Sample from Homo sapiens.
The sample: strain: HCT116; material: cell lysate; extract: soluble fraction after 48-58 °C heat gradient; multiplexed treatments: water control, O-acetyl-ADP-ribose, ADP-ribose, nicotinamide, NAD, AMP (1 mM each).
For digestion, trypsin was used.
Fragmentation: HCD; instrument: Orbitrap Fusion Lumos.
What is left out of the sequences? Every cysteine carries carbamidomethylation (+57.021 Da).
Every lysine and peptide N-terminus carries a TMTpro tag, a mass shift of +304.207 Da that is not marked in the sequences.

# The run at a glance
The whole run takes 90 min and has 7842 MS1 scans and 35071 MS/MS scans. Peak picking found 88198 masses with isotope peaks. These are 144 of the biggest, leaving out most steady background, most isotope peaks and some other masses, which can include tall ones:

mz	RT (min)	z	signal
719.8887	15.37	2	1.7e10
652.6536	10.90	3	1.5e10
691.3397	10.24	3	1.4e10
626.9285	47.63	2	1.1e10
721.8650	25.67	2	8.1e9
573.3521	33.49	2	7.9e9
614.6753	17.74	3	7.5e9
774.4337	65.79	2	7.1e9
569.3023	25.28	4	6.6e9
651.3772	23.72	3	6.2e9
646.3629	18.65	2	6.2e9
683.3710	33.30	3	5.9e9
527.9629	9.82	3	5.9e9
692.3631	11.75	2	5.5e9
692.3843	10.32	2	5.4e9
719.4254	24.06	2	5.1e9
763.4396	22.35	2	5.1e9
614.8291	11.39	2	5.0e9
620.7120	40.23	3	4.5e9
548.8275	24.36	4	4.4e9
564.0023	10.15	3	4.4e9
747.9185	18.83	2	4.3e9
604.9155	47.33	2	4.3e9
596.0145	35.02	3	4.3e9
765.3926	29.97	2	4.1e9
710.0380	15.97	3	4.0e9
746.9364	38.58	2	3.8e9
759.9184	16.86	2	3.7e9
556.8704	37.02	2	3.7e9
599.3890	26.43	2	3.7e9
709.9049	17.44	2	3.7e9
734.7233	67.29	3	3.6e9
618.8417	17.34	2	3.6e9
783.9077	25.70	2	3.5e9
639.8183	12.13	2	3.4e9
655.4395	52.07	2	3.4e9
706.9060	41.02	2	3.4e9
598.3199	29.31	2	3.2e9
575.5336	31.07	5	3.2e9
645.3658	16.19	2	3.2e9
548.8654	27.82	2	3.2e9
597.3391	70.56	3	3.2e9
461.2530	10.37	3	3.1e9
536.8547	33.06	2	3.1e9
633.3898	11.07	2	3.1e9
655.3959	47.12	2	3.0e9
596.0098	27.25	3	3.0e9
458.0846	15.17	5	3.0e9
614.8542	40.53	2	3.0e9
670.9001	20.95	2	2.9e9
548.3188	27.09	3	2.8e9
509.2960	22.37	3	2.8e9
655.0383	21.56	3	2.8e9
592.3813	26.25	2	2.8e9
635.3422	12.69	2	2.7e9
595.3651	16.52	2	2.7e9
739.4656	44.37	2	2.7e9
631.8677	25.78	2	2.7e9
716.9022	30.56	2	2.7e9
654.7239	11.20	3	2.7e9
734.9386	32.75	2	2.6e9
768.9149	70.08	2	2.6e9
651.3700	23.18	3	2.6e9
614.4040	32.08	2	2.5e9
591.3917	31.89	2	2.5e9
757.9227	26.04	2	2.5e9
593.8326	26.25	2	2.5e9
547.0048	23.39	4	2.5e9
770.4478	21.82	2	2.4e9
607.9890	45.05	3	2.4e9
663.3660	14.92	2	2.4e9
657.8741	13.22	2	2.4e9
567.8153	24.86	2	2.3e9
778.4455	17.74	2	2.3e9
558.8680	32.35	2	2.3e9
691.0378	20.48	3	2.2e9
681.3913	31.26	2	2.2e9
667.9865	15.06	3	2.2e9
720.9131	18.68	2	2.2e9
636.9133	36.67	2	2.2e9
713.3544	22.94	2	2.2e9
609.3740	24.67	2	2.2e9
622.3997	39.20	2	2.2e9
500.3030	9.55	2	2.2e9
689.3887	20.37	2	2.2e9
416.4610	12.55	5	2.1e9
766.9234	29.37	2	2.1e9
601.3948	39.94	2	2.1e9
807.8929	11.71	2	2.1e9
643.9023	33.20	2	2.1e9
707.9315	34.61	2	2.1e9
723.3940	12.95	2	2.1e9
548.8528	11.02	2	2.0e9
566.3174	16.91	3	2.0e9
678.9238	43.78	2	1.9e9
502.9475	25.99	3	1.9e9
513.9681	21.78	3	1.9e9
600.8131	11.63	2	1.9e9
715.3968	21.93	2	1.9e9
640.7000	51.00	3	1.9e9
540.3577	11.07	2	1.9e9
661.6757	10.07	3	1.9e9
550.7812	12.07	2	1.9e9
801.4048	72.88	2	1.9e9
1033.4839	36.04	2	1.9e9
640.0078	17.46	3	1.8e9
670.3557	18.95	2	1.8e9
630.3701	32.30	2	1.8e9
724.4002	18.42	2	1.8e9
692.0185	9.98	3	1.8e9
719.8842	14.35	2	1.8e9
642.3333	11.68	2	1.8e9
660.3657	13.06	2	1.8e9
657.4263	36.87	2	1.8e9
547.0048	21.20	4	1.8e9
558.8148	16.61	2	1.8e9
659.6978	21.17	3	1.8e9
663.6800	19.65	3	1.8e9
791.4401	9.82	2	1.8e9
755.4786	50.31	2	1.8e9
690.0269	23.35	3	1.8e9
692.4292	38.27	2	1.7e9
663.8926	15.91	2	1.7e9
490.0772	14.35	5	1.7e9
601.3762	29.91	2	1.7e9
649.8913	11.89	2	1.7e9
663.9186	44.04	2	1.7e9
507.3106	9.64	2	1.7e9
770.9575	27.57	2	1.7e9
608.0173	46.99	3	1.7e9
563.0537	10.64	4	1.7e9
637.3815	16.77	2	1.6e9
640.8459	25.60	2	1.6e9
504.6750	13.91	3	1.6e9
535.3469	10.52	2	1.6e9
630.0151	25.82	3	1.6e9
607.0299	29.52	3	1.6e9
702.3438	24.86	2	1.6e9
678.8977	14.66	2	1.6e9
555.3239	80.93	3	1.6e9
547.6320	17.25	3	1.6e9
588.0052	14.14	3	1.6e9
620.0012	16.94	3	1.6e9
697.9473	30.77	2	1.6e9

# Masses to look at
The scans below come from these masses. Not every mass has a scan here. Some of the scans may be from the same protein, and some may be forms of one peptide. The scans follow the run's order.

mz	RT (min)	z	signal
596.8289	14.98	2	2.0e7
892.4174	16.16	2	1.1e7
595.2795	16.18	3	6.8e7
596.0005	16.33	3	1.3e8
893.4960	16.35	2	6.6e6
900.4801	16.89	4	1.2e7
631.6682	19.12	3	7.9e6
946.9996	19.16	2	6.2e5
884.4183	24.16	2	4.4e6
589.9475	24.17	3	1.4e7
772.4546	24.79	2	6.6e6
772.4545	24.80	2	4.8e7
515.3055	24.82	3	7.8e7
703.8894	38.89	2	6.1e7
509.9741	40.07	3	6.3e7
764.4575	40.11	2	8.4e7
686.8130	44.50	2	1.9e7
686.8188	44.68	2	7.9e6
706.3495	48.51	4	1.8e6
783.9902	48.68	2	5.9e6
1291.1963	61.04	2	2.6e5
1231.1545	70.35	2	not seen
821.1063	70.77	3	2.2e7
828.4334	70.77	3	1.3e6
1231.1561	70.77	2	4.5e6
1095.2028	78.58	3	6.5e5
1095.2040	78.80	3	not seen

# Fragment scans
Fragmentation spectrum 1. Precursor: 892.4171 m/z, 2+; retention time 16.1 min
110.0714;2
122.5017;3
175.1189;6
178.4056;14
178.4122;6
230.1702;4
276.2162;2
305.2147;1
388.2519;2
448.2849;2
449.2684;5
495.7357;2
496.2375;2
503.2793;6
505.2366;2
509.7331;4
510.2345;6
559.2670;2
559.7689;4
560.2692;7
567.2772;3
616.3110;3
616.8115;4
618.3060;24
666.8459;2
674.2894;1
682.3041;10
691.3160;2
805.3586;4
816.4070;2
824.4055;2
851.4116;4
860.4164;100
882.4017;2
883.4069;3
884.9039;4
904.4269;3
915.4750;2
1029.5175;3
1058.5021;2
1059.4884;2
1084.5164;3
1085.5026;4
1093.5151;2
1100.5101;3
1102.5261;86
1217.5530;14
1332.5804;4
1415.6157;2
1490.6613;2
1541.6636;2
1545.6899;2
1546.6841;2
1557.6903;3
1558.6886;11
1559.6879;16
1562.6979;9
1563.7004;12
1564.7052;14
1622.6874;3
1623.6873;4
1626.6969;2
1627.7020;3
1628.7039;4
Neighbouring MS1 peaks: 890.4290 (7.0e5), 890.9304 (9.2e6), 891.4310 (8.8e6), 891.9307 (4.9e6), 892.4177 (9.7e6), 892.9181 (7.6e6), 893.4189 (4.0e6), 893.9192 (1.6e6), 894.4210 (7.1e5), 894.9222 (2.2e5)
Top candidate: M(+15.99)DDPTVNWSNER
Probability correct: 99%
Fragment assignments: 175.12 y1; 505.24 y4; 691.32 y5; 805.36 y6; 904.43 y7; 1102.53 y9; 1217.55 y10; 1332.58 y11; 567.28 b2; 682.30 b3; 1093.52 b7; 674.29 y5-NH3; 1084.52 y9-H2O; 1085.50 y9-NH3; 503.28 b2-CH4SO; 618.31 b3-CH4SO; 816.41 b5-CH4SO; 915.48 b6-CH4SO; 1029.52 b7-CH4SO; 860.42 p-CH4SO^2; 883.41 p-H2O^2; 305.21 whole tag

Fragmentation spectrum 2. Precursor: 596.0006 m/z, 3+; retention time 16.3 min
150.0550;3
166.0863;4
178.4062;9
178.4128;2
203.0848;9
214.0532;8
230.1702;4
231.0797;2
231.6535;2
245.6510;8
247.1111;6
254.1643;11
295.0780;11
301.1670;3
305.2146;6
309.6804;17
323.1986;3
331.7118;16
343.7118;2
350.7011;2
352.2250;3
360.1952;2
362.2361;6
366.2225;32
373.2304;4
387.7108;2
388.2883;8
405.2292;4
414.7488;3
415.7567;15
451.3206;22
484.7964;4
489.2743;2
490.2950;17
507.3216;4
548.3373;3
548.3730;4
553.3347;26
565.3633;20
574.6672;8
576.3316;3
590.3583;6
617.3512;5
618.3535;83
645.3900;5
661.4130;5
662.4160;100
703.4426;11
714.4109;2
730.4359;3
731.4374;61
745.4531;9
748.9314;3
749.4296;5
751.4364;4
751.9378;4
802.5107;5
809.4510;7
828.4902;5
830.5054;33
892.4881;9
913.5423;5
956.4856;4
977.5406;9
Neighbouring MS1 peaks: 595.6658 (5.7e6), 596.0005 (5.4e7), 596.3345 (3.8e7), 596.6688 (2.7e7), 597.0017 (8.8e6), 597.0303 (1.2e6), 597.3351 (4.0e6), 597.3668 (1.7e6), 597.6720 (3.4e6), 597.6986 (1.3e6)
Top candidate: GQQLVM(+15.99)M(+15.99)PNK
Probability correct: 99%
Fragment assignments: 451.32 y1; 565.36 y2; 662.42 y3; 331.71 y3^2; 809.45 y4; 405.23 y4^2; 956.49 y5; 362.24 b1; 490.30 b2; 618.35 b3; 731.44 b4; 830.51 b5; 977.54 b6; 548.34 y2-NH3; 645.39 y3-NH3; 323.20 y3-NH3^2; 745.45 y4-CH4SO; 373.23 y4-CH4SO^2; 892.49 y5-CH4SO; 714.41 b4-NH3; 913.54 b6-CH4SO; 590.36 a3; 703.44 a4; 802.51 a5; 574.67 p-CH4SO^3; 247.11 int(VM(+15.99)); 295.08 int(M(+15.99)M(+15.99)); 360.20 int(LVM(+15.99)); 305.21 whole tag

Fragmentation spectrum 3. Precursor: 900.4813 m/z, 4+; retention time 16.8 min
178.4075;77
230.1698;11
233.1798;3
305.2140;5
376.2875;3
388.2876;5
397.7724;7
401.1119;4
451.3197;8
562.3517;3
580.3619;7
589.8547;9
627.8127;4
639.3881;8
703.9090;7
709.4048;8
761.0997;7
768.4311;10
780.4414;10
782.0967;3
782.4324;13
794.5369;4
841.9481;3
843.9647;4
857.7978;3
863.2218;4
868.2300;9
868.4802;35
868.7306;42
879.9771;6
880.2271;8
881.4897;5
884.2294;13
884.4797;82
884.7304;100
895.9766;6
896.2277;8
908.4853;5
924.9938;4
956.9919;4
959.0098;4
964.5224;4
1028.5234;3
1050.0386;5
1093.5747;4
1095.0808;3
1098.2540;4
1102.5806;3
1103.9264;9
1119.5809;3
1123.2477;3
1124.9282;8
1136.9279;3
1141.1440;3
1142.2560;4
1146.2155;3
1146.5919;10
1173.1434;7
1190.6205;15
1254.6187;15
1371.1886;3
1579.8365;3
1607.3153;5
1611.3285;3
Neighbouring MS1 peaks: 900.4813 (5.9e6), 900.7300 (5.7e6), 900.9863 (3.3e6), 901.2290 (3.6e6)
Top candidate: GKPTGEVEEM(+15.99)TEKPEM(+15.99)TAEEK
Probability correct: 99%
Fragment assignments: 451.32 y1; 580.36 y2; 709.40 y3; 780.44 y4; 881.49 y5; 1028.52 y6; 1254.62 y8; 627.81 y8^2; 843.96 y9^2; 908.49 y10^2; 959.01 y11^2; 794.54 b2; 397.77 b2^2; 589.85 b6^2; 639.39 b7^2; 703.91 b8^2; 768.43 b9^2; 841.95 b10^2; 956.99 b12^2; 1173.14 b13^2; 782.43 b13^3; 857.80 b15^3; 562.35 y2-H2O; 964.52 y6-CH4SO; 1093.57 y7-CH4SO; 1190.62 y8-CH4SO; 884.48 p-CH4SO^4; 895.98 p-H2O^4; 896.23 p-NH3^4; 305.21 whole tag; 884.73 p-CH4SO^4 13C

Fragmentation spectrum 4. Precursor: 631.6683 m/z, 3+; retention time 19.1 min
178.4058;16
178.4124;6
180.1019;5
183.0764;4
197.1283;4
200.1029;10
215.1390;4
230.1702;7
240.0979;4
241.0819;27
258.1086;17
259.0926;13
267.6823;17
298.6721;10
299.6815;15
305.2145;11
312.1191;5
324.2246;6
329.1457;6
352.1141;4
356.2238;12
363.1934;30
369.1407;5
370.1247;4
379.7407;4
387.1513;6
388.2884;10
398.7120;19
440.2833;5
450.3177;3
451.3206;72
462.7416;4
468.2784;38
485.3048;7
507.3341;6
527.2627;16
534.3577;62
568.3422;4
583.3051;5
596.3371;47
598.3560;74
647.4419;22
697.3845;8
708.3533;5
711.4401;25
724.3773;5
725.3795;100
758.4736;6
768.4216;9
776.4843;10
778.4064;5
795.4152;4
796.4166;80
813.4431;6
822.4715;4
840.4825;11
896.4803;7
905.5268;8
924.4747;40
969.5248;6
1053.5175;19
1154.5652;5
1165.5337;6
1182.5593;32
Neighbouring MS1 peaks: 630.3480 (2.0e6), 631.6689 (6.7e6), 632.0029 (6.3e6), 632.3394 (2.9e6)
Top candidate: YQEAQEEIM(+15.99)K
Probability correct: 99%
Fragment assignments: 451.32 y1; 598.36 y2; 299.68 y2^2; 711.44 y3; 356.22 y3^2; 840.48 y4; 969.52 y5; 468.28 b1; 596.34 b2; 725.38 b3; 796.42 b4; 924.47 b5; 1053.52 b6; 1182.56 b7; 534.36 y2-CH4SO; 267.68 y2-CH4SO^2; 647.44 y3-CH4SO; 324.22 y3-CH4SO^2; 776.48 y4-CH4SO; 822.47 y4-H2O; 905.53 y5-CH4SO; 708.35 b3-NH3; 778.41 b4-H2O; 1165.53 b7-NH3; 440.28 a1; 568.34 a2; 697.38 a3; 768.42 a4; 896.48 a5; 1154.57 a7; 200.10 int(AQ); 240.10 int(QE-H2O); 241.08 int(EE-H2O); 258.11 int(QE); 259.09 int(EE); 329.15 int(QEA); 369.14 int(QEE-H2O); 387.15 int(QEE); 305.21 whole tag

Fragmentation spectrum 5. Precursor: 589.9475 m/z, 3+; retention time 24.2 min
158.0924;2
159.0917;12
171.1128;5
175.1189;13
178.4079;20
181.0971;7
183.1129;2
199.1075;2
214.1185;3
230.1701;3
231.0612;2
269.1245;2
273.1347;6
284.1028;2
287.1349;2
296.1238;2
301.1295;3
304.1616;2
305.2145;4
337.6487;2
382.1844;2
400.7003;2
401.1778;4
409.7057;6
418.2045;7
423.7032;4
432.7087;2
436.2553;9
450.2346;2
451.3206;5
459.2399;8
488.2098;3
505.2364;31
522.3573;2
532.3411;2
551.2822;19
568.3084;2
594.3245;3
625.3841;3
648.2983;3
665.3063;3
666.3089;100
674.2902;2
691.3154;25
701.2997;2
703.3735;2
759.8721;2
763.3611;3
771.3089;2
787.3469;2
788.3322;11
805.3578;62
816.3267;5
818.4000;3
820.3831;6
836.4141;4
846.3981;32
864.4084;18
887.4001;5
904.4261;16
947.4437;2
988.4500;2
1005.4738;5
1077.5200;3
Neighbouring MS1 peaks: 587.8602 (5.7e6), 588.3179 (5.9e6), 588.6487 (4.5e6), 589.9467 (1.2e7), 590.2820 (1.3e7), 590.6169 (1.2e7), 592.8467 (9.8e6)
Against scan 1, this peptide measures about 16.00 Da lighter. Recurring here: scan 1's y1, y4, y5, y6 and y7. Moved by the same mass: scan 1's b2 to 551.28, b3 to 666.31, b7 to 1077.52.
Top candidate: MDDPTVNWSNER
Probability correct: 99%
Fragment assignments: 175.12 y1; 304.16 y2; 418.20 y3; 505.24 y4; 691.32 y5; 805.36 y6; 904.43 y7; 1005.47 y8; 436.26 b1; 551.28 b2; 666.31 b3; 763.36 b4; 864.41 b5; 1077.52 b7; 158.09 y1-NH3; 287.13 y2-NH3; 401.18 y3-NH3; 488.21 y4-NH3; 674.29 y5-NH3; 337.65 y5-NH3^2; 787.35 y6-H2O; 788.33 y6-NH3; 887.40 y7-NH3; 988.45 y8-NH3; 648.30 b3-H2O; 846.40 b5-H2O; 836.41 a5; 171.11 int(PT-CO); 181.10 int(PT-H2O); 199.11 int(PT); 214.12 int(VN); 231.06 int(DD); 273.13 int(NW-CO); 301.13 int(NW); 159.09 imm W; 305.21 whole tag

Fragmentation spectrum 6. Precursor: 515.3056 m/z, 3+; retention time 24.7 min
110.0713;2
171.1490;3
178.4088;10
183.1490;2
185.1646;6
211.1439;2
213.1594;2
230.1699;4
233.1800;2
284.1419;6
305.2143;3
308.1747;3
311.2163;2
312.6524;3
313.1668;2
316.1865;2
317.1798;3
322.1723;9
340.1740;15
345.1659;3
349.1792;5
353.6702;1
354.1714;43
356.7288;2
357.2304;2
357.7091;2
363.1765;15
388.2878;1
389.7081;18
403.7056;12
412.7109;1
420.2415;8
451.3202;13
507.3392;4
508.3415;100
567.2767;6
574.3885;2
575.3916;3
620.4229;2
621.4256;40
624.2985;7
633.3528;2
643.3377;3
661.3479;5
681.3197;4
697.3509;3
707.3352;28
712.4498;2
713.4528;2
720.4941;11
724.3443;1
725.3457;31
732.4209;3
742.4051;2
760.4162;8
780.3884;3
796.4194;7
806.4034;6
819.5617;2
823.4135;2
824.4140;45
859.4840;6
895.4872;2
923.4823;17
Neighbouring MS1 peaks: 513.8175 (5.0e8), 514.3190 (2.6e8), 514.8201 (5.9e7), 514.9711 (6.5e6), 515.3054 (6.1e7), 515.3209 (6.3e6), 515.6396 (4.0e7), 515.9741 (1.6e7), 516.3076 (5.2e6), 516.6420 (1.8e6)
Top candidate: DM(+15.99)GTVVLGK
Probability correct: 99%
Fragment assignments: 451.32 y1; 508.34 y2; 621.43 y3; 311.22 y3^2; 720.49 y4; 819.56 y5; 420.24 b1; 567.28 b2; 624.30 b3; 725.35 b4; 824.41 b5; 923.48 b6; 661.35 b4-CH4SO; 707.34 b4-H2O; 760.42 b5-CH4SO; 806.40 b5-H2O; 859.48 b6-CH4SO; 697.35 a4; 796.42 a5; 895.49 a6; 185.16 int(VL-CO); 213.16 int(VL); 305.21 whole tag

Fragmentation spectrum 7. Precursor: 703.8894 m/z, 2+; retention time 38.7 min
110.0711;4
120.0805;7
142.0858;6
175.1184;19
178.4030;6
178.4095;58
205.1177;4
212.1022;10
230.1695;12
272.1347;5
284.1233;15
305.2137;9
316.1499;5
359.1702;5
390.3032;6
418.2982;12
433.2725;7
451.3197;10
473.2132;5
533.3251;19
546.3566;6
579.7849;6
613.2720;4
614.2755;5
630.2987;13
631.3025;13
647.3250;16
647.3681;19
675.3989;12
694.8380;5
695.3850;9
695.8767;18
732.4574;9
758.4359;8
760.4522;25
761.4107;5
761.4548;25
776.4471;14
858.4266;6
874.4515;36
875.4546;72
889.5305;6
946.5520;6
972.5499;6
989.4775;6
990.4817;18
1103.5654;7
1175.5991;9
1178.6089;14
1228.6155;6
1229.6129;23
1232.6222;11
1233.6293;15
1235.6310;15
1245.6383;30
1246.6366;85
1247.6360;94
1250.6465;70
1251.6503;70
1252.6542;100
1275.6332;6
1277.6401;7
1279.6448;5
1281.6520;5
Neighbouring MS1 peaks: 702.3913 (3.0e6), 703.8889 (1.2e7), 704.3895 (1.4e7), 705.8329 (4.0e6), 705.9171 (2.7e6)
Top candidate: LDNLPNFNR
Probability correct: 99%
Fragment assignments: 175.12 y1; 647.33 y5; 874.45 y7; 989.48 y8; 418.30 b1; 533.33 b2; 647.37 b3; 760.45 b4; 272.13 y2-NH3; 630.30 y5-NH3; 390.30 a1; 732.46 a4; 120.08 imm F; 305.21 whole tag

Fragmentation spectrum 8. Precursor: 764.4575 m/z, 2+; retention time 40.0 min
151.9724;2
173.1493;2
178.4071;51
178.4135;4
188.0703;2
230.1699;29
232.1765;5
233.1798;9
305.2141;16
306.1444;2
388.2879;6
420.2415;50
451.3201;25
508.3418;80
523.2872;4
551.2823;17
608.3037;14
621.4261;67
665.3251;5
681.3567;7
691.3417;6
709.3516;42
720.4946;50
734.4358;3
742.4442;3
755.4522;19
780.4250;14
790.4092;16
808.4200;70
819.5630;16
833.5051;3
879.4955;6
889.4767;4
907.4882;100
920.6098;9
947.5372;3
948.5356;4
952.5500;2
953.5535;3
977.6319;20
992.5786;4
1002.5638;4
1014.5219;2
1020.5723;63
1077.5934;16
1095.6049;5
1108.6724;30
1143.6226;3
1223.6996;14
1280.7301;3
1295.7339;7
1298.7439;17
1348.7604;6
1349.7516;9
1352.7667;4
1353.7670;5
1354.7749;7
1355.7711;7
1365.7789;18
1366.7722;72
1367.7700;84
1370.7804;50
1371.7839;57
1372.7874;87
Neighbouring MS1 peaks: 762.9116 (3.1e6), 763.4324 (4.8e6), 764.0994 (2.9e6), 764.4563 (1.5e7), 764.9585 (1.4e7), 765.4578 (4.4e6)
Compared with scan 6, the neutral mass is about 15.99 Da lighter. Shared peaks include that scan's b1, y1, y2, y3, y4 and y5. Shifted by that mass: that scan's b2 to 551.28, b3 to 608.30, b4 to 709.35, b5 to 808.42, b6 to 907.49.
Top candidate: DMGTVVLGK
Probability correct: 99%
Fragment assignments: 451.32 y1; 508.34 y2; 621.43 y3; 720.49 y4; 819.56 y5; 920.61 y6; 977.63 y7; 1108.67 y8; 420.24 b1; 551.28 b2; 608.30 b3; 709.35 b4; 808.42 b5; 907.49 b6; 1020.57 b7; 1077.59 b8; 691.34 b4-H2O; 790.41 b5-H2O; 889.48 b6-H2O; 1002.56 b7-H2O; 523.29 a2; 681.36 a4; 780.43 a5; 879.50 a6; 992.58 a7; 755.45 p-H2O^2; 305.21 whole tag

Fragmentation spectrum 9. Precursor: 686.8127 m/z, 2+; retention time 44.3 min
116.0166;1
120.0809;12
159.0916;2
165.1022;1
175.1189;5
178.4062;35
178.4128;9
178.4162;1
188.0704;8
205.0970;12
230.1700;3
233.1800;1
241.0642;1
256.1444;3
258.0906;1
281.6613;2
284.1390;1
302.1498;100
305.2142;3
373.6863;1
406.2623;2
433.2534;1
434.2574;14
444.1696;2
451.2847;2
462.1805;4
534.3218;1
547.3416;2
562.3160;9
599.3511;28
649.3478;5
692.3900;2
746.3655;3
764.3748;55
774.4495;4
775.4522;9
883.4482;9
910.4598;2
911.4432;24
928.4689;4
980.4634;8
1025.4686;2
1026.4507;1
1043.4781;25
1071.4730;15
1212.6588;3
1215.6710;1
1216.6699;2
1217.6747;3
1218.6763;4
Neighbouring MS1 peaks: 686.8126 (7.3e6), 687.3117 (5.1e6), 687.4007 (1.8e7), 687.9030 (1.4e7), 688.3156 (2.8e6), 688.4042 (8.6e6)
Top candidate: EQSDFCPW
Probability correct: 99%
Fragment assignments: 205.10 y1; 302.15 y2; 462.18 y3; 434.26 b1; 562.32 b2; 649.35 b3; 764.37 b4; 911.44 b5; 1071.47 b6; 284.14 y2-H2O; 444.17 y3-H2O; 746.37 b4-H2O; 406.26 a1; 534.32 a2; 883.45 a5; 1043.48 a6; 258.09 int(CP); 120.08 imm F; 159.09 imm W; 305.21 whole tag

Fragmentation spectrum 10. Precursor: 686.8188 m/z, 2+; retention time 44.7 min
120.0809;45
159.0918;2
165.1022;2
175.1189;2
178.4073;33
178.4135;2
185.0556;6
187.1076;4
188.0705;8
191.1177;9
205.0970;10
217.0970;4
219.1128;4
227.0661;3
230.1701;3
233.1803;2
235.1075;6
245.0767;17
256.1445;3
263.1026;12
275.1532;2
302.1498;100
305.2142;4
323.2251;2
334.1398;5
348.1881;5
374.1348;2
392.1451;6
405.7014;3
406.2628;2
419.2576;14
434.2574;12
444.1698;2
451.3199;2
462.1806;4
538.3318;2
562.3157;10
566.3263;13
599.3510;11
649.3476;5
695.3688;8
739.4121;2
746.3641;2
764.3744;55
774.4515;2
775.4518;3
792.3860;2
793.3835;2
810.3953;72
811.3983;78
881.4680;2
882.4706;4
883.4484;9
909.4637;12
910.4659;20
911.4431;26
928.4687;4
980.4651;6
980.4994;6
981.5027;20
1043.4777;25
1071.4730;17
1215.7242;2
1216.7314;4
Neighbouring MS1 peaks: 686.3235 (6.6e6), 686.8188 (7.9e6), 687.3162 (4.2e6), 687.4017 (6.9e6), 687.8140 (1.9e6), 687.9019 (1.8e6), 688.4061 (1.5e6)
Same precursor as scan 9 and at about the same time. Recurring here: scan 9's b2, b3, b4, b5, b6, y1, y2 and y3.
Top candidate: EQSDFCPW
Probability correct: 90%
Fragment assignments: 205.10 y1; 302.15 y2; 462.18 y3; 434.26 b1; 562.32 b2; 649.35 b3; 764.37 b4; 911.44 b5; 1071.47 b6; 444.17 y3-H2O; 746.36 b4-H2O; 406.26 a1; 883.45 a5; 1043.48 a6; 120.08 imm F; 159.09 imm W; 305.21 whole tag

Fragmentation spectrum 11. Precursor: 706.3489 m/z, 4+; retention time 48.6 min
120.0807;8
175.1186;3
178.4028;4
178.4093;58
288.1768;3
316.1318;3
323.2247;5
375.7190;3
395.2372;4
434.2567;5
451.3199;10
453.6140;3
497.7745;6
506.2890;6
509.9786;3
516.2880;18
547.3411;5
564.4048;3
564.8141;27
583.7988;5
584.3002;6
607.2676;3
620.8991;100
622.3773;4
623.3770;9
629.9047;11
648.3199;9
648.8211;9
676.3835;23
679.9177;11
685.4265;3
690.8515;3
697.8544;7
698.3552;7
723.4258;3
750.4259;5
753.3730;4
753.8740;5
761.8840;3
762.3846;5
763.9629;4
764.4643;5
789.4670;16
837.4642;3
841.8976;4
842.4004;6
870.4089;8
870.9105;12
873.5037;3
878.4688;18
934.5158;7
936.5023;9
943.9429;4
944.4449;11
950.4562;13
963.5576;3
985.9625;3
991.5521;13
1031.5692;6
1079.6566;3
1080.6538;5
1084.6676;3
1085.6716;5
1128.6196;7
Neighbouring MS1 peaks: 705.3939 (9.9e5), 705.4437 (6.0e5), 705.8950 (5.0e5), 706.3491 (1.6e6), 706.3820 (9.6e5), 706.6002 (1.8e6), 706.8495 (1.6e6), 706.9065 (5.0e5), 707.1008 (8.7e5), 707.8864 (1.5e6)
Top candidate: ELELM(+15.99)FGCQVEGDAAETPPRPR
Probability correct: 99%
Fragment assignments: 175.12 y1; 622.38 y5; 723.43 y6; 497.77 y9^2; 583.80 y11^2; 648.32 y12^2; 697.85 y13^2; 761.88 y14^2; 841.90 y15^2; 870.41 y16^2; 943.94 y17^2; 434.26 b1; 547.34 b2; 676.38 b3; 789.47 b4; 936.50 b5; 753.37 y14-NH3^2; 120.08 imm F; 584.30 y11^2 13C; 648.82 y12^2 13C; 698.36 y13^2 13C; 753.87 y14-NH3^2 13C; 762.38 y14^2 13C; 842.40 y15^2 13C; 870.91 y16^2 13C

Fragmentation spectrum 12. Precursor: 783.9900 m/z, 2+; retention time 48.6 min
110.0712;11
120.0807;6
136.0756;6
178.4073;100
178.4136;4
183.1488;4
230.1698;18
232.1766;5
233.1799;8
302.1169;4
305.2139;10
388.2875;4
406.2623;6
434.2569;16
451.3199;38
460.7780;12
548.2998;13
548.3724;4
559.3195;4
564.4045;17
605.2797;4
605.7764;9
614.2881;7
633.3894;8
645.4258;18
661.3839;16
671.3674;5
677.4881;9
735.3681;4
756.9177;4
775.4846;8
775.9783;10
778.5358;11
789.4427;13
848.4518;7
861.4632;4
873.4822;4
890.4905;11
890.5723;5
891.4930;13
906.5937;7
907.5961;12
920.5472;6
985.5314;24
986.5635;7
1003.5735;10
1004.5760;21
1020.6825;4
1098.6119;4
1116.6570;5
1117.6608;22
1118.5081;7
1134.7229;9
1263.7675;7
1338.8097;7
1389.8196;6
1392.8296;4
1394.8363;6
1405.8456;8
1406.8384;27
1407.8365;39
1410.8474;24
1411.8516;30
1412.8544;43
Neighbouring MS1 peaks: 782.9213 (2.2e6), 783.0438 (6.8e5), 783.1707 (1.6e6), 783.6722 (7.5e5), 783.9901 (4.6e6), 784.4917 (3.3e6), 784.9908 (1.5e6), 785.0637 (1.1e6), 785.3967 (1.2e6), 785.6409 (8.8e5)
Top candidate: ENIQTLLK
Probability correct: 99%
Fragment assignments: 451.32 y1; 564.40 y2; 677.49 y3; 778.54 y4; 906.59 y5; 434.26 b1; 548.30 b2; 661.38 b3; 789.44 b4; 890.49 b5; 1003.57 b6; 1116.66 b7; 406.26 a1; 633.39 a3; 305.21 whole tag

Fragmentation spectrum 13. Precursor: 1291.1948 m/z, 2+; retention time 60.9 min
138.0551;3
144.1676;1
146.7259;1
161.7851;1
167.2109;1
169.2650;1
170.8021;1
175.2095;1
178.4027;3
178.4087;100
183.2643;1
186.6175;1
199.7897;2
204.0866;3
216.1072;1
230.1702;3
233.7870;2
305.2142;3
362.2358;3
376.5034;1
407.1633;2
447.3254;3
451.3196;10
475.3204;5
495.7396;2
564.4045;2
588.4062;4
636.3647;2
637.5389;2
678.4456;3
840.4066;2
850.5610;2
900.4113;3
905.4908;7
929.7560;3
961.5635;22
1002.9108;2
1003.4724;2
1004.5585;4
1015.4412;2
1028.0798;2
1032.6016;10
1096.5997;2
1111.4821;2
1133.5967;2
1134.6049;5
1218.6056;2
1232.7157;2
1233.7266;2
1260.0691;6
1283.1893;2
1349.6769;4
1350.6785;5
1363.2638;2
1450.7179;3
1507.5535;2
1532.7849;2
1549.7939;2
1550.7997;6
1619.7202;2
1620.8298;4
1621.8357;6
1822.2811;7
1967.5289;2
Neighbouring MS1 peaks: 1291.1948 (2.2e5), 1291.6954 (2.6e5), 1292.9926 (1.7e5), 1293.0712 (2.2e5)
Top candidate: GILSDDVETDTVAPGENLK
Probability correct: 99%
Fragment assignments: 451.32 y1; 564.40 y2; 678.45 y3; 961.56 y6; 1032.60 y7; 1232.72 y9; 362.24 b1; 475.32 b2; 588.41 b3; 905.49 b6; 1004.56 b7; 1133.60 b8; 1349.68 b10; 1450.72 b11; 1549.79 b12; 1620.83 b13; 447.33 a2; 305.21 whole tag; 1233.73 y9 13C; 1350.68 b10 13C; 1621.84 b13 13C

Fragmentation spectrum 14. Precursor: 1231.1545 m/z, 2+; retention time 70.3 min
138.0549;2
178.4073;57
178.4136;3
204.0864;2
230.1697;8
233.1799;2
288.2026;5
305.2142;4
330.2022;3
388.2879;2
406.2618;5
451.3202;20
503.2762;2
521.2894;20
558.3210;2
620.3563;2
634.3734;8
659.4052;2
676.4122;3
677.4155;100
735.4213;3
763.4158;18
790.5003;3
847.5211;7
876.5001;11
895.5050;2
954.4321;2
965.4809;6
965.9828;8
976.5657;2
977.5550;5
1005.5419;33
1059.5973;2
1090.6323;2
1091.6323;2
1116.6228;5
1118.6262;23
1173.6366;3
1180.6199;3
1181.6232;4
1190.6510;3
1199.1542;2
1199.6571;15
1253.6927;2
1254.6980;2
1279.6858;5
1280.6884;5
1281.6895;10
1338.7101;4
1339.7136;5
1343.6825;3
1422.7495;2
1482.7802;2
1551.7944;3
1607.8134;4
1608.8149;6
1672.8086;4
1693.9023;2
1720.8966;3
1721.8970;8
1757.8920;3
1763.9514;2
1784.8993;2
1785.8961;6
Top candidate: TDIELEIYGM(+15.99)EGIPEK
Probability correct: 99%
Fragment assignments: 451.32 y1; 677.42 y3; 790.50 y4; 847.52 y5; 976.57 y6; 1180.62 y8; 1343.68 y9; 406.26 b1; 521.29 b2; 634.37 b3; 763.42 b4; 876.50 b5; 1005.54 b6; 1118.63 b7; 1281.69 b8; 1338.71 b9; 1784.90 b13; 659.41 y3-H2O; 1059.60 y7-CH4SO; 1116.62 y8-CH4SO; 1279.69 y9-CH4SO; 503.28 b2-H2O; 1607.81 b12-CH4SO; 1720.90 b13-CH4SO; 735.42 a4; 1090.63 a7; 1253.69 a8; 1199.15 p-CH4SO^2; 305.21 whole tag; 1091.63 a7 13C; 1181.62 y8 13C; 1254.70 a8 13C; 1280.69 y9-CH4SO 13C; 1339.71 b9 13C; 1608.81 b12-CH4SO 13C

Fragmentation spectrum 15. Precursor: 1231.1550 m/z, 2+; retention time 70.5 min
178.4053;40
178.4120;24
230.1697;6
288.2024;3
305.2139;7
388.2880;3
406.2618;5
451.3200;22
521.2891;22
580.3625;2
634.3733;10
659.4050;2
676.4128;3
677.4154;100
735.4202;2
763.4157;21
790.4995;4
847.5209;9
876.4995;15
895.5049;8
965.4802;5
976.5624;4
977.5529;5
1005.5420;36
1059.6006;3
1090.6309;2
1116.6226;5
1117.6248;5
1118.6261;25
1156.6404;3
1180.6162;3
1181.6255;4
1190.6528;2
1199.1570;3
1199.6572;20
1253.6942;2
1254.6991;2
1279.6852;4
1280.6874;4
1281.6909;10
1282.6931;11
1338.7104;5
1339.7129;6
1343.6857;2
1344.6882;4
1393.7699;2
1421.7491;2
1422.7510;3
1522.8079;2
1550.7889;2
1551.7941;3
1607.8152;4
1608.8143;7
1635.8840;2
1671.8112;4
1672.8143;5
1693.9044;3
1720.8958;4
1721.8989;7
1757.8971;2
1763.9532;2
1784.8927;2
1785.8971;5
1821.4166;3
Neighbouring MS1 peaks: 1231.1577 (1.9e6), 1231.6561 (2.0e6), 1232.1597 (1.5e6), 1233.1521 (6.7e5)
Same precursor as scan 14 and at about the same time. Shared peaks include that scan's b13, y1, y3, y4, y5, y6, y8 and y9.
Top candidate: TDIELEIYGM(+15.99)EGIPEK
Probability correct: 99%
Fragment assignments: 451.32 y1; 580.36 y2; 677.42 y3; 790.50 y4; 847.52 y5; 976.56 y6; 1180.62 y8; 1343.69 y9; 406.26 b1; 521.29 b2; 634.37 b3; 763.42 b4; 876.50 b5; 1005.54 b6; 1118.63 b7; 1281.69 b8; 1338.71 b9; 1671.81 b12; 1784.89 b13; 659.41 y3-H2O; 1059.60 y7-CH4SO; 1116.62 y8-CH4SO; 1279.69 y9-CH4SO; 1421.75 b10-CH4SO; 1550.79 b11-CH4SO; 1607.82 b12-CH4SO; 1720.90 b13-CH4SO; 735.42 a4; 977.55 a6; 1090.63 a7; 1253.69 a8; 1199.16 p-CH4SO^2; 305.21 whole tag; 1117.62 y8-CH4SO 13C; 1181.63 y8 13C; 1254.70 a8 13C; 1280.69 y9-CH4SO 13C; 1282.69 b8 13C; 1339.71 b9 13C; 1422.75 b10-CH4SO 13C; 1551.79 b11-CH4SO 13C; 1608.81 b12-CH4SO 13C; 1672.81 b12 13C; 1721.90 b13-CH4SO 13C

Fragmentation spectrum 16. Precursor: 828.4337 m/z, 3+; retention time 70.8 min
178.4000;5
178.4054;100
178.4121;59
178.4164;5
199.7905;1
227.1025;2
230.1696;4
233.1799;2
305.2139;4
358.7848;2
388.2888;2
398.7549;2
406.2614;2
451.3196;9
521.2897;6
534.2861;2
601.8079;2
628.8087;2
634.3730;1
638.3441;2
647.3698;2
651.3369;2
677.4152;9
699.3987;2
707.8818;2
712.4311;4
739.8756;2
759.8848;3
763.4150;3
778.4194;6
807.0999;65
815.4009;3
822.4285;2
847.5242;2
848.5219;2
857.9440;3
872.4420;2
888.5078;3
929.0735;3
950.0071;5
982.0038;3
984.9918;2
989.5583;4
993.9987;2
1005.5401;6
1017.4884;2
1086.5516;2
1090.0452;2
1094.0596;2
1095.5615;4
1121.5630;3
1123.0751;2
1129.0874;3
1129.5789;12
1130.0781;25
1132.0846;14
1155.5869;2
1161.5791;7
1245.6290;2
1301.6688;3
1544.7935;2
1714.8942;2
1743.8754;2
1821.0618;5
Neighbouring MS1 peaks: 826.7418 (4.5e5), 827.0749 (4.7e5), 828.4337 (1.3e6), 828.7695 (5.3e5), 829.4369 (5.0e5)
Top candidate: TDIELEIYGM(+15.99)EGIPEK + a sodium ion in place of a proton (+21.982 Da) (site open)
Probability correct: 40%
Fragment assignments: 451.32 y1; 677.42 y3; 847.52 y5; 601.81 y8^2; 739.88 y10^2; 982.00 y14^2; 406.26 b1; 521.29 b2; 634.37 b3; 763.42 b4; 1005.54 b6; 1301.67 y9-CH4SO; 707.88 y10-CH4SO^2; 950.01 y14-CH4SO^2; 807.10 p-CH4SO^3; 822.43 p-H2O^3; 305.21 whole tag; 848.52 y5 13C

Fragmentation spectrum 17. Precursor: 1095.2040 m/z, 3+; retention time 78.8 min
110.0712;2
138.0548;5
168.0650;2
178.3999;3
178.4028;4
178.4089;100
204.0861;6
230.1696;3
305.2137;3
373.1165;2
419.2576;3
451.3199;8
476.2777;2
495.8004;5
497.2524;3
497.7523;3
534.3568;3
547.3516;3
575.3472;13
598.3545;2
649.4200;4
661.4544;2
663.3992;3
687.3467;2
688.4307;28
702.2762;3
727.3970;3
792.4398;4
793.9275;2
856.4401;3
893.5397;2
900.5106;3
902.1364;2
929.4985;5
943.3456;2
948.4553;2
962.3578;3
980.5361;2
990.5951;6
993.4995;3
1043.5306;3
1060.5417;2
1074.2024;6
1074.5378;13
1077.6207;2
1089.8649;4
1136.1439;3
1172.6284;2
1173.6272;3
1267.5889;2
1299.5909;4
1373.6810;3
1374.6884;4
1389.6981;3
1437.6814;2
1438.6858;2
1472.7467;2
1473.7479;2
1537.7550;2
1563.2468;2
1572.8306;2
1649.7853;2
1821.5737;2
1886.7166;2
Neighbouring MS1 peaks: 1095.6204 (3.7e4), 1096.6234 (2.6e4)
Top candidate: NGVLPDCLTDGSDVVSDLEHEEM(+15.99)K
Probability correct: 99%
Fragment assignments: 451.32 y1; 598.35 y2; 727.40 y3; 856.44 y4; 993.50 y5; 497.25 y5^2; 1437.68 y9; 419.26 b1; 476.28 b2; 575.35 b3; 688.43 b4; 900.51 b6; 1060.54 b7; 1173.63 b8; 1389.70 b10; 534.36 y2-CH4SO; 663.40 y3-CH4SO; 792.44 y4-CH4SO; 929.50 y5-CH4SO; 1373.68 y9-CH4SO; 1472.75 y10-CH4SO; 547.35 a3; 373.12 int(PDC); 702.28 int(PDCLTD); 110.07 imm H; 305.21 whole tag; 497.75 y5^2 13C; 1374.69 y9-CH4SO 13C; 1438.69 y9 13C; 1473.75 y10-CH4SO 13C

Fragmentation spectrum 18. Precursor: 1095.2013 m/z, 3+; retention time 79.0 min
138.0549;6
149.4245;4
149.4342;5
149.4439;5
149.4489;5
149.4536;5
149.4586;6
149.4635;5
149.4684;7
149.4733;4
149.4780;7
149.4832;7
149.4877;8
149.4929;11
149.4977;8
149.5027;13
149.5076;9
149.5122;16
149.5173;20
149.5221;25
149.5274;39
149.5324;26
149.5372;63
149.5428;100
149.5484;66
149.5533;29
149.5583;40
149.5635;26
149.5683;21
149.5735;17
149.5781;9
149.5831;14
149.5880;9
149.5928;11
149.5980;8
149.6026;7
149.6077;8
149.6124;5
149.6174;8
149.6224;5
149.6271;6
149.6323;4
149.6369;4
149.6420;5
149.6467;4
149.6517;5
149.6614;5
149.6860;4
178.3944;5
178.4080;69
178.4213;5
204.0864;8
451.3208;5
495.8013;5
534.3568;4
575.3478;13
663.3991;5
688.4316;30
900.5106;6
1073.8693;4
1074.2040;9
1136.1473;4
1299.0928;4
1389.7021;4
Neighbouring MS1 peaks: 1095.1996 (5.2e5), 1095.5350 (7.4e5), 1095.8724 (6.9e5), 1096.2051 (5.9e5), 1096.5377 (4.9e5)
Same precursor as scan 17 and at about the same time. Recurring here: that scan's b3, b4, b6, b10 and y1.
Top candidate: NGVLPDCLTDGSDVVSDLEHEEM(+15.99)K
Probability correct: 60%
Fragment assignments: 451.32 y1; 575.35 b3; 688.43 b4; 900.51 b6; 1389.70 b10; 534.36 y2-CH4SO; 663.40 y3-CH4SO; 1073.87 p-CH4SO^3; 1074.20 p-CH4SO^3 13C

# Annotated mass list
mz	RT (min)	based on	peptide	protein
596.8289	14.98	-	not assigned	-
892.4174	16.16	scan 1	M(+15.99)DDPTVNWSNER	GSPT1
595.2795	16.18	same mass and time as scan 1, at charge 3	M(+15.99)DDPTVNWSNER	GSPT1
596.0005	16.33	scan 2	GQQLVM(+15.99)M(+15.99)PNK	GSPT1 (or a close relative)
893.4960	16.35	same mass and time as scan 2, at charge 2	GQQLVM(+15.99)M(+15.99)PNK	GSPT1 (or a close relative)
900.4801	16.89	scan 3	GKPTGEVEEM(+15.99)TEKPEM(+15.99)TAEEK	CFAP36
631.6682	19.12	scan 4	YQEAQEEIM(+15.99)K	RAI14
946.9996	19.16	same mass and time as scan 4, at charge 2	YQEAQEEIM(+15.99)K	RAI14
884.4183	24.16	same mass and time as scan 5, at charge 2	MDDPTVNWSNER	GSPT1
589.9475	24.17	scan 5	MDDPTVNWSNER	GSPT1
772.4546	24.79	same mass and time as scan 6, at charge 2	DM(+15.99)GTVVLGK	GSPT1 (or a close relative)
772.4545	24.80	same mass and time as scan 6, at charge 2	DM(+15.99)GTVVLGK	GSPT1 (or a close relative)
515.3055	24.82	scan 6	DM(+15.99)GTVVLGK	GSPT1 (or a close relative)
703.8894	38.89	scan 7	LDNLPNFNR	GSPT1 (or a close relative)
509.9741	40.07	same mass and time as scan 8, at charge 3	DMGTVVLGK	GSPT1 (or a close relative)
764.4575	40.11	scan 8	DMGTVVLGK	GSPT1 (or a close relative)
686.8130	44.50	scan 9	EQSDFCPW	GSPT1 (or a close relative)
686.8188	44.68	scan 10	EQSDFCPW	GSPT1 (or a close relative)
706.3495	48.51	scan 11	ELELM(+15.99)FGCQVEGDAAETPPRPR	MAP2K1
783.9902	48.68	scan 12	ENIQTLLK	RAI14
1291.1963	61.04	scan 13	GILSDDVETDTVAPGENLK	GSPT1
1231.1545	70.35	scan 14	TDIELEIYGM(+15.99)EGIPEK	ZNF207
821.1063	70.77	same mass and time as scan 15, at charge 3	TDIELEIYGM(+15.99)EGIPEK	ZNF207
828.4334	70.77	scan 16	TDIELEIYGM(+15.99)EGIPEK plus a sodium ion in place of a proton (+21.982 Da), site not determined (only a guess)	ZNF207, if the peptide is right
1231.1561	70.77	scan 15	TDIELEIYGM(+15.99)EGIPEK	ZNF207
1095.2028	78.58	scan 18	NGVLPDCLTDGSDVVSDLEHEEM(+15.99)K (uncertain)	CFAP36, if the peptide is right
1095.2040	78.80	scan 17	NGVLPDCLTDGSDVVSDLEHEEM(+15.99)K	CFAP36

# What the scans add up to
- Scans 1, 2, 5, 6, 7, 8, 9, 10 and 13: 6 peptides of Eukaryotic peptide chain release factor GTP-binding subunit ERF3A (GSPT1, P15170). These scans cover residues 222-233, 271-278, 288-296, 312-320, 329-338 and 345-363 of its 499 residues. 4 of the peptides could also come from a close relative.
- Scans 3 and 17: 2 peptides of Cilia- and flagella-associated protein 36 (CFAP36, Q96G28). These scans cover residues 132-155 and 302-322 of its 342 residues. Scan 18 may belong here too.
- Scans 4 and 12: 2 peptides of Ankycorbin (RAI14, Q9P0K7). These scans cover residues 601-610 and 836-843 of its 980 residues.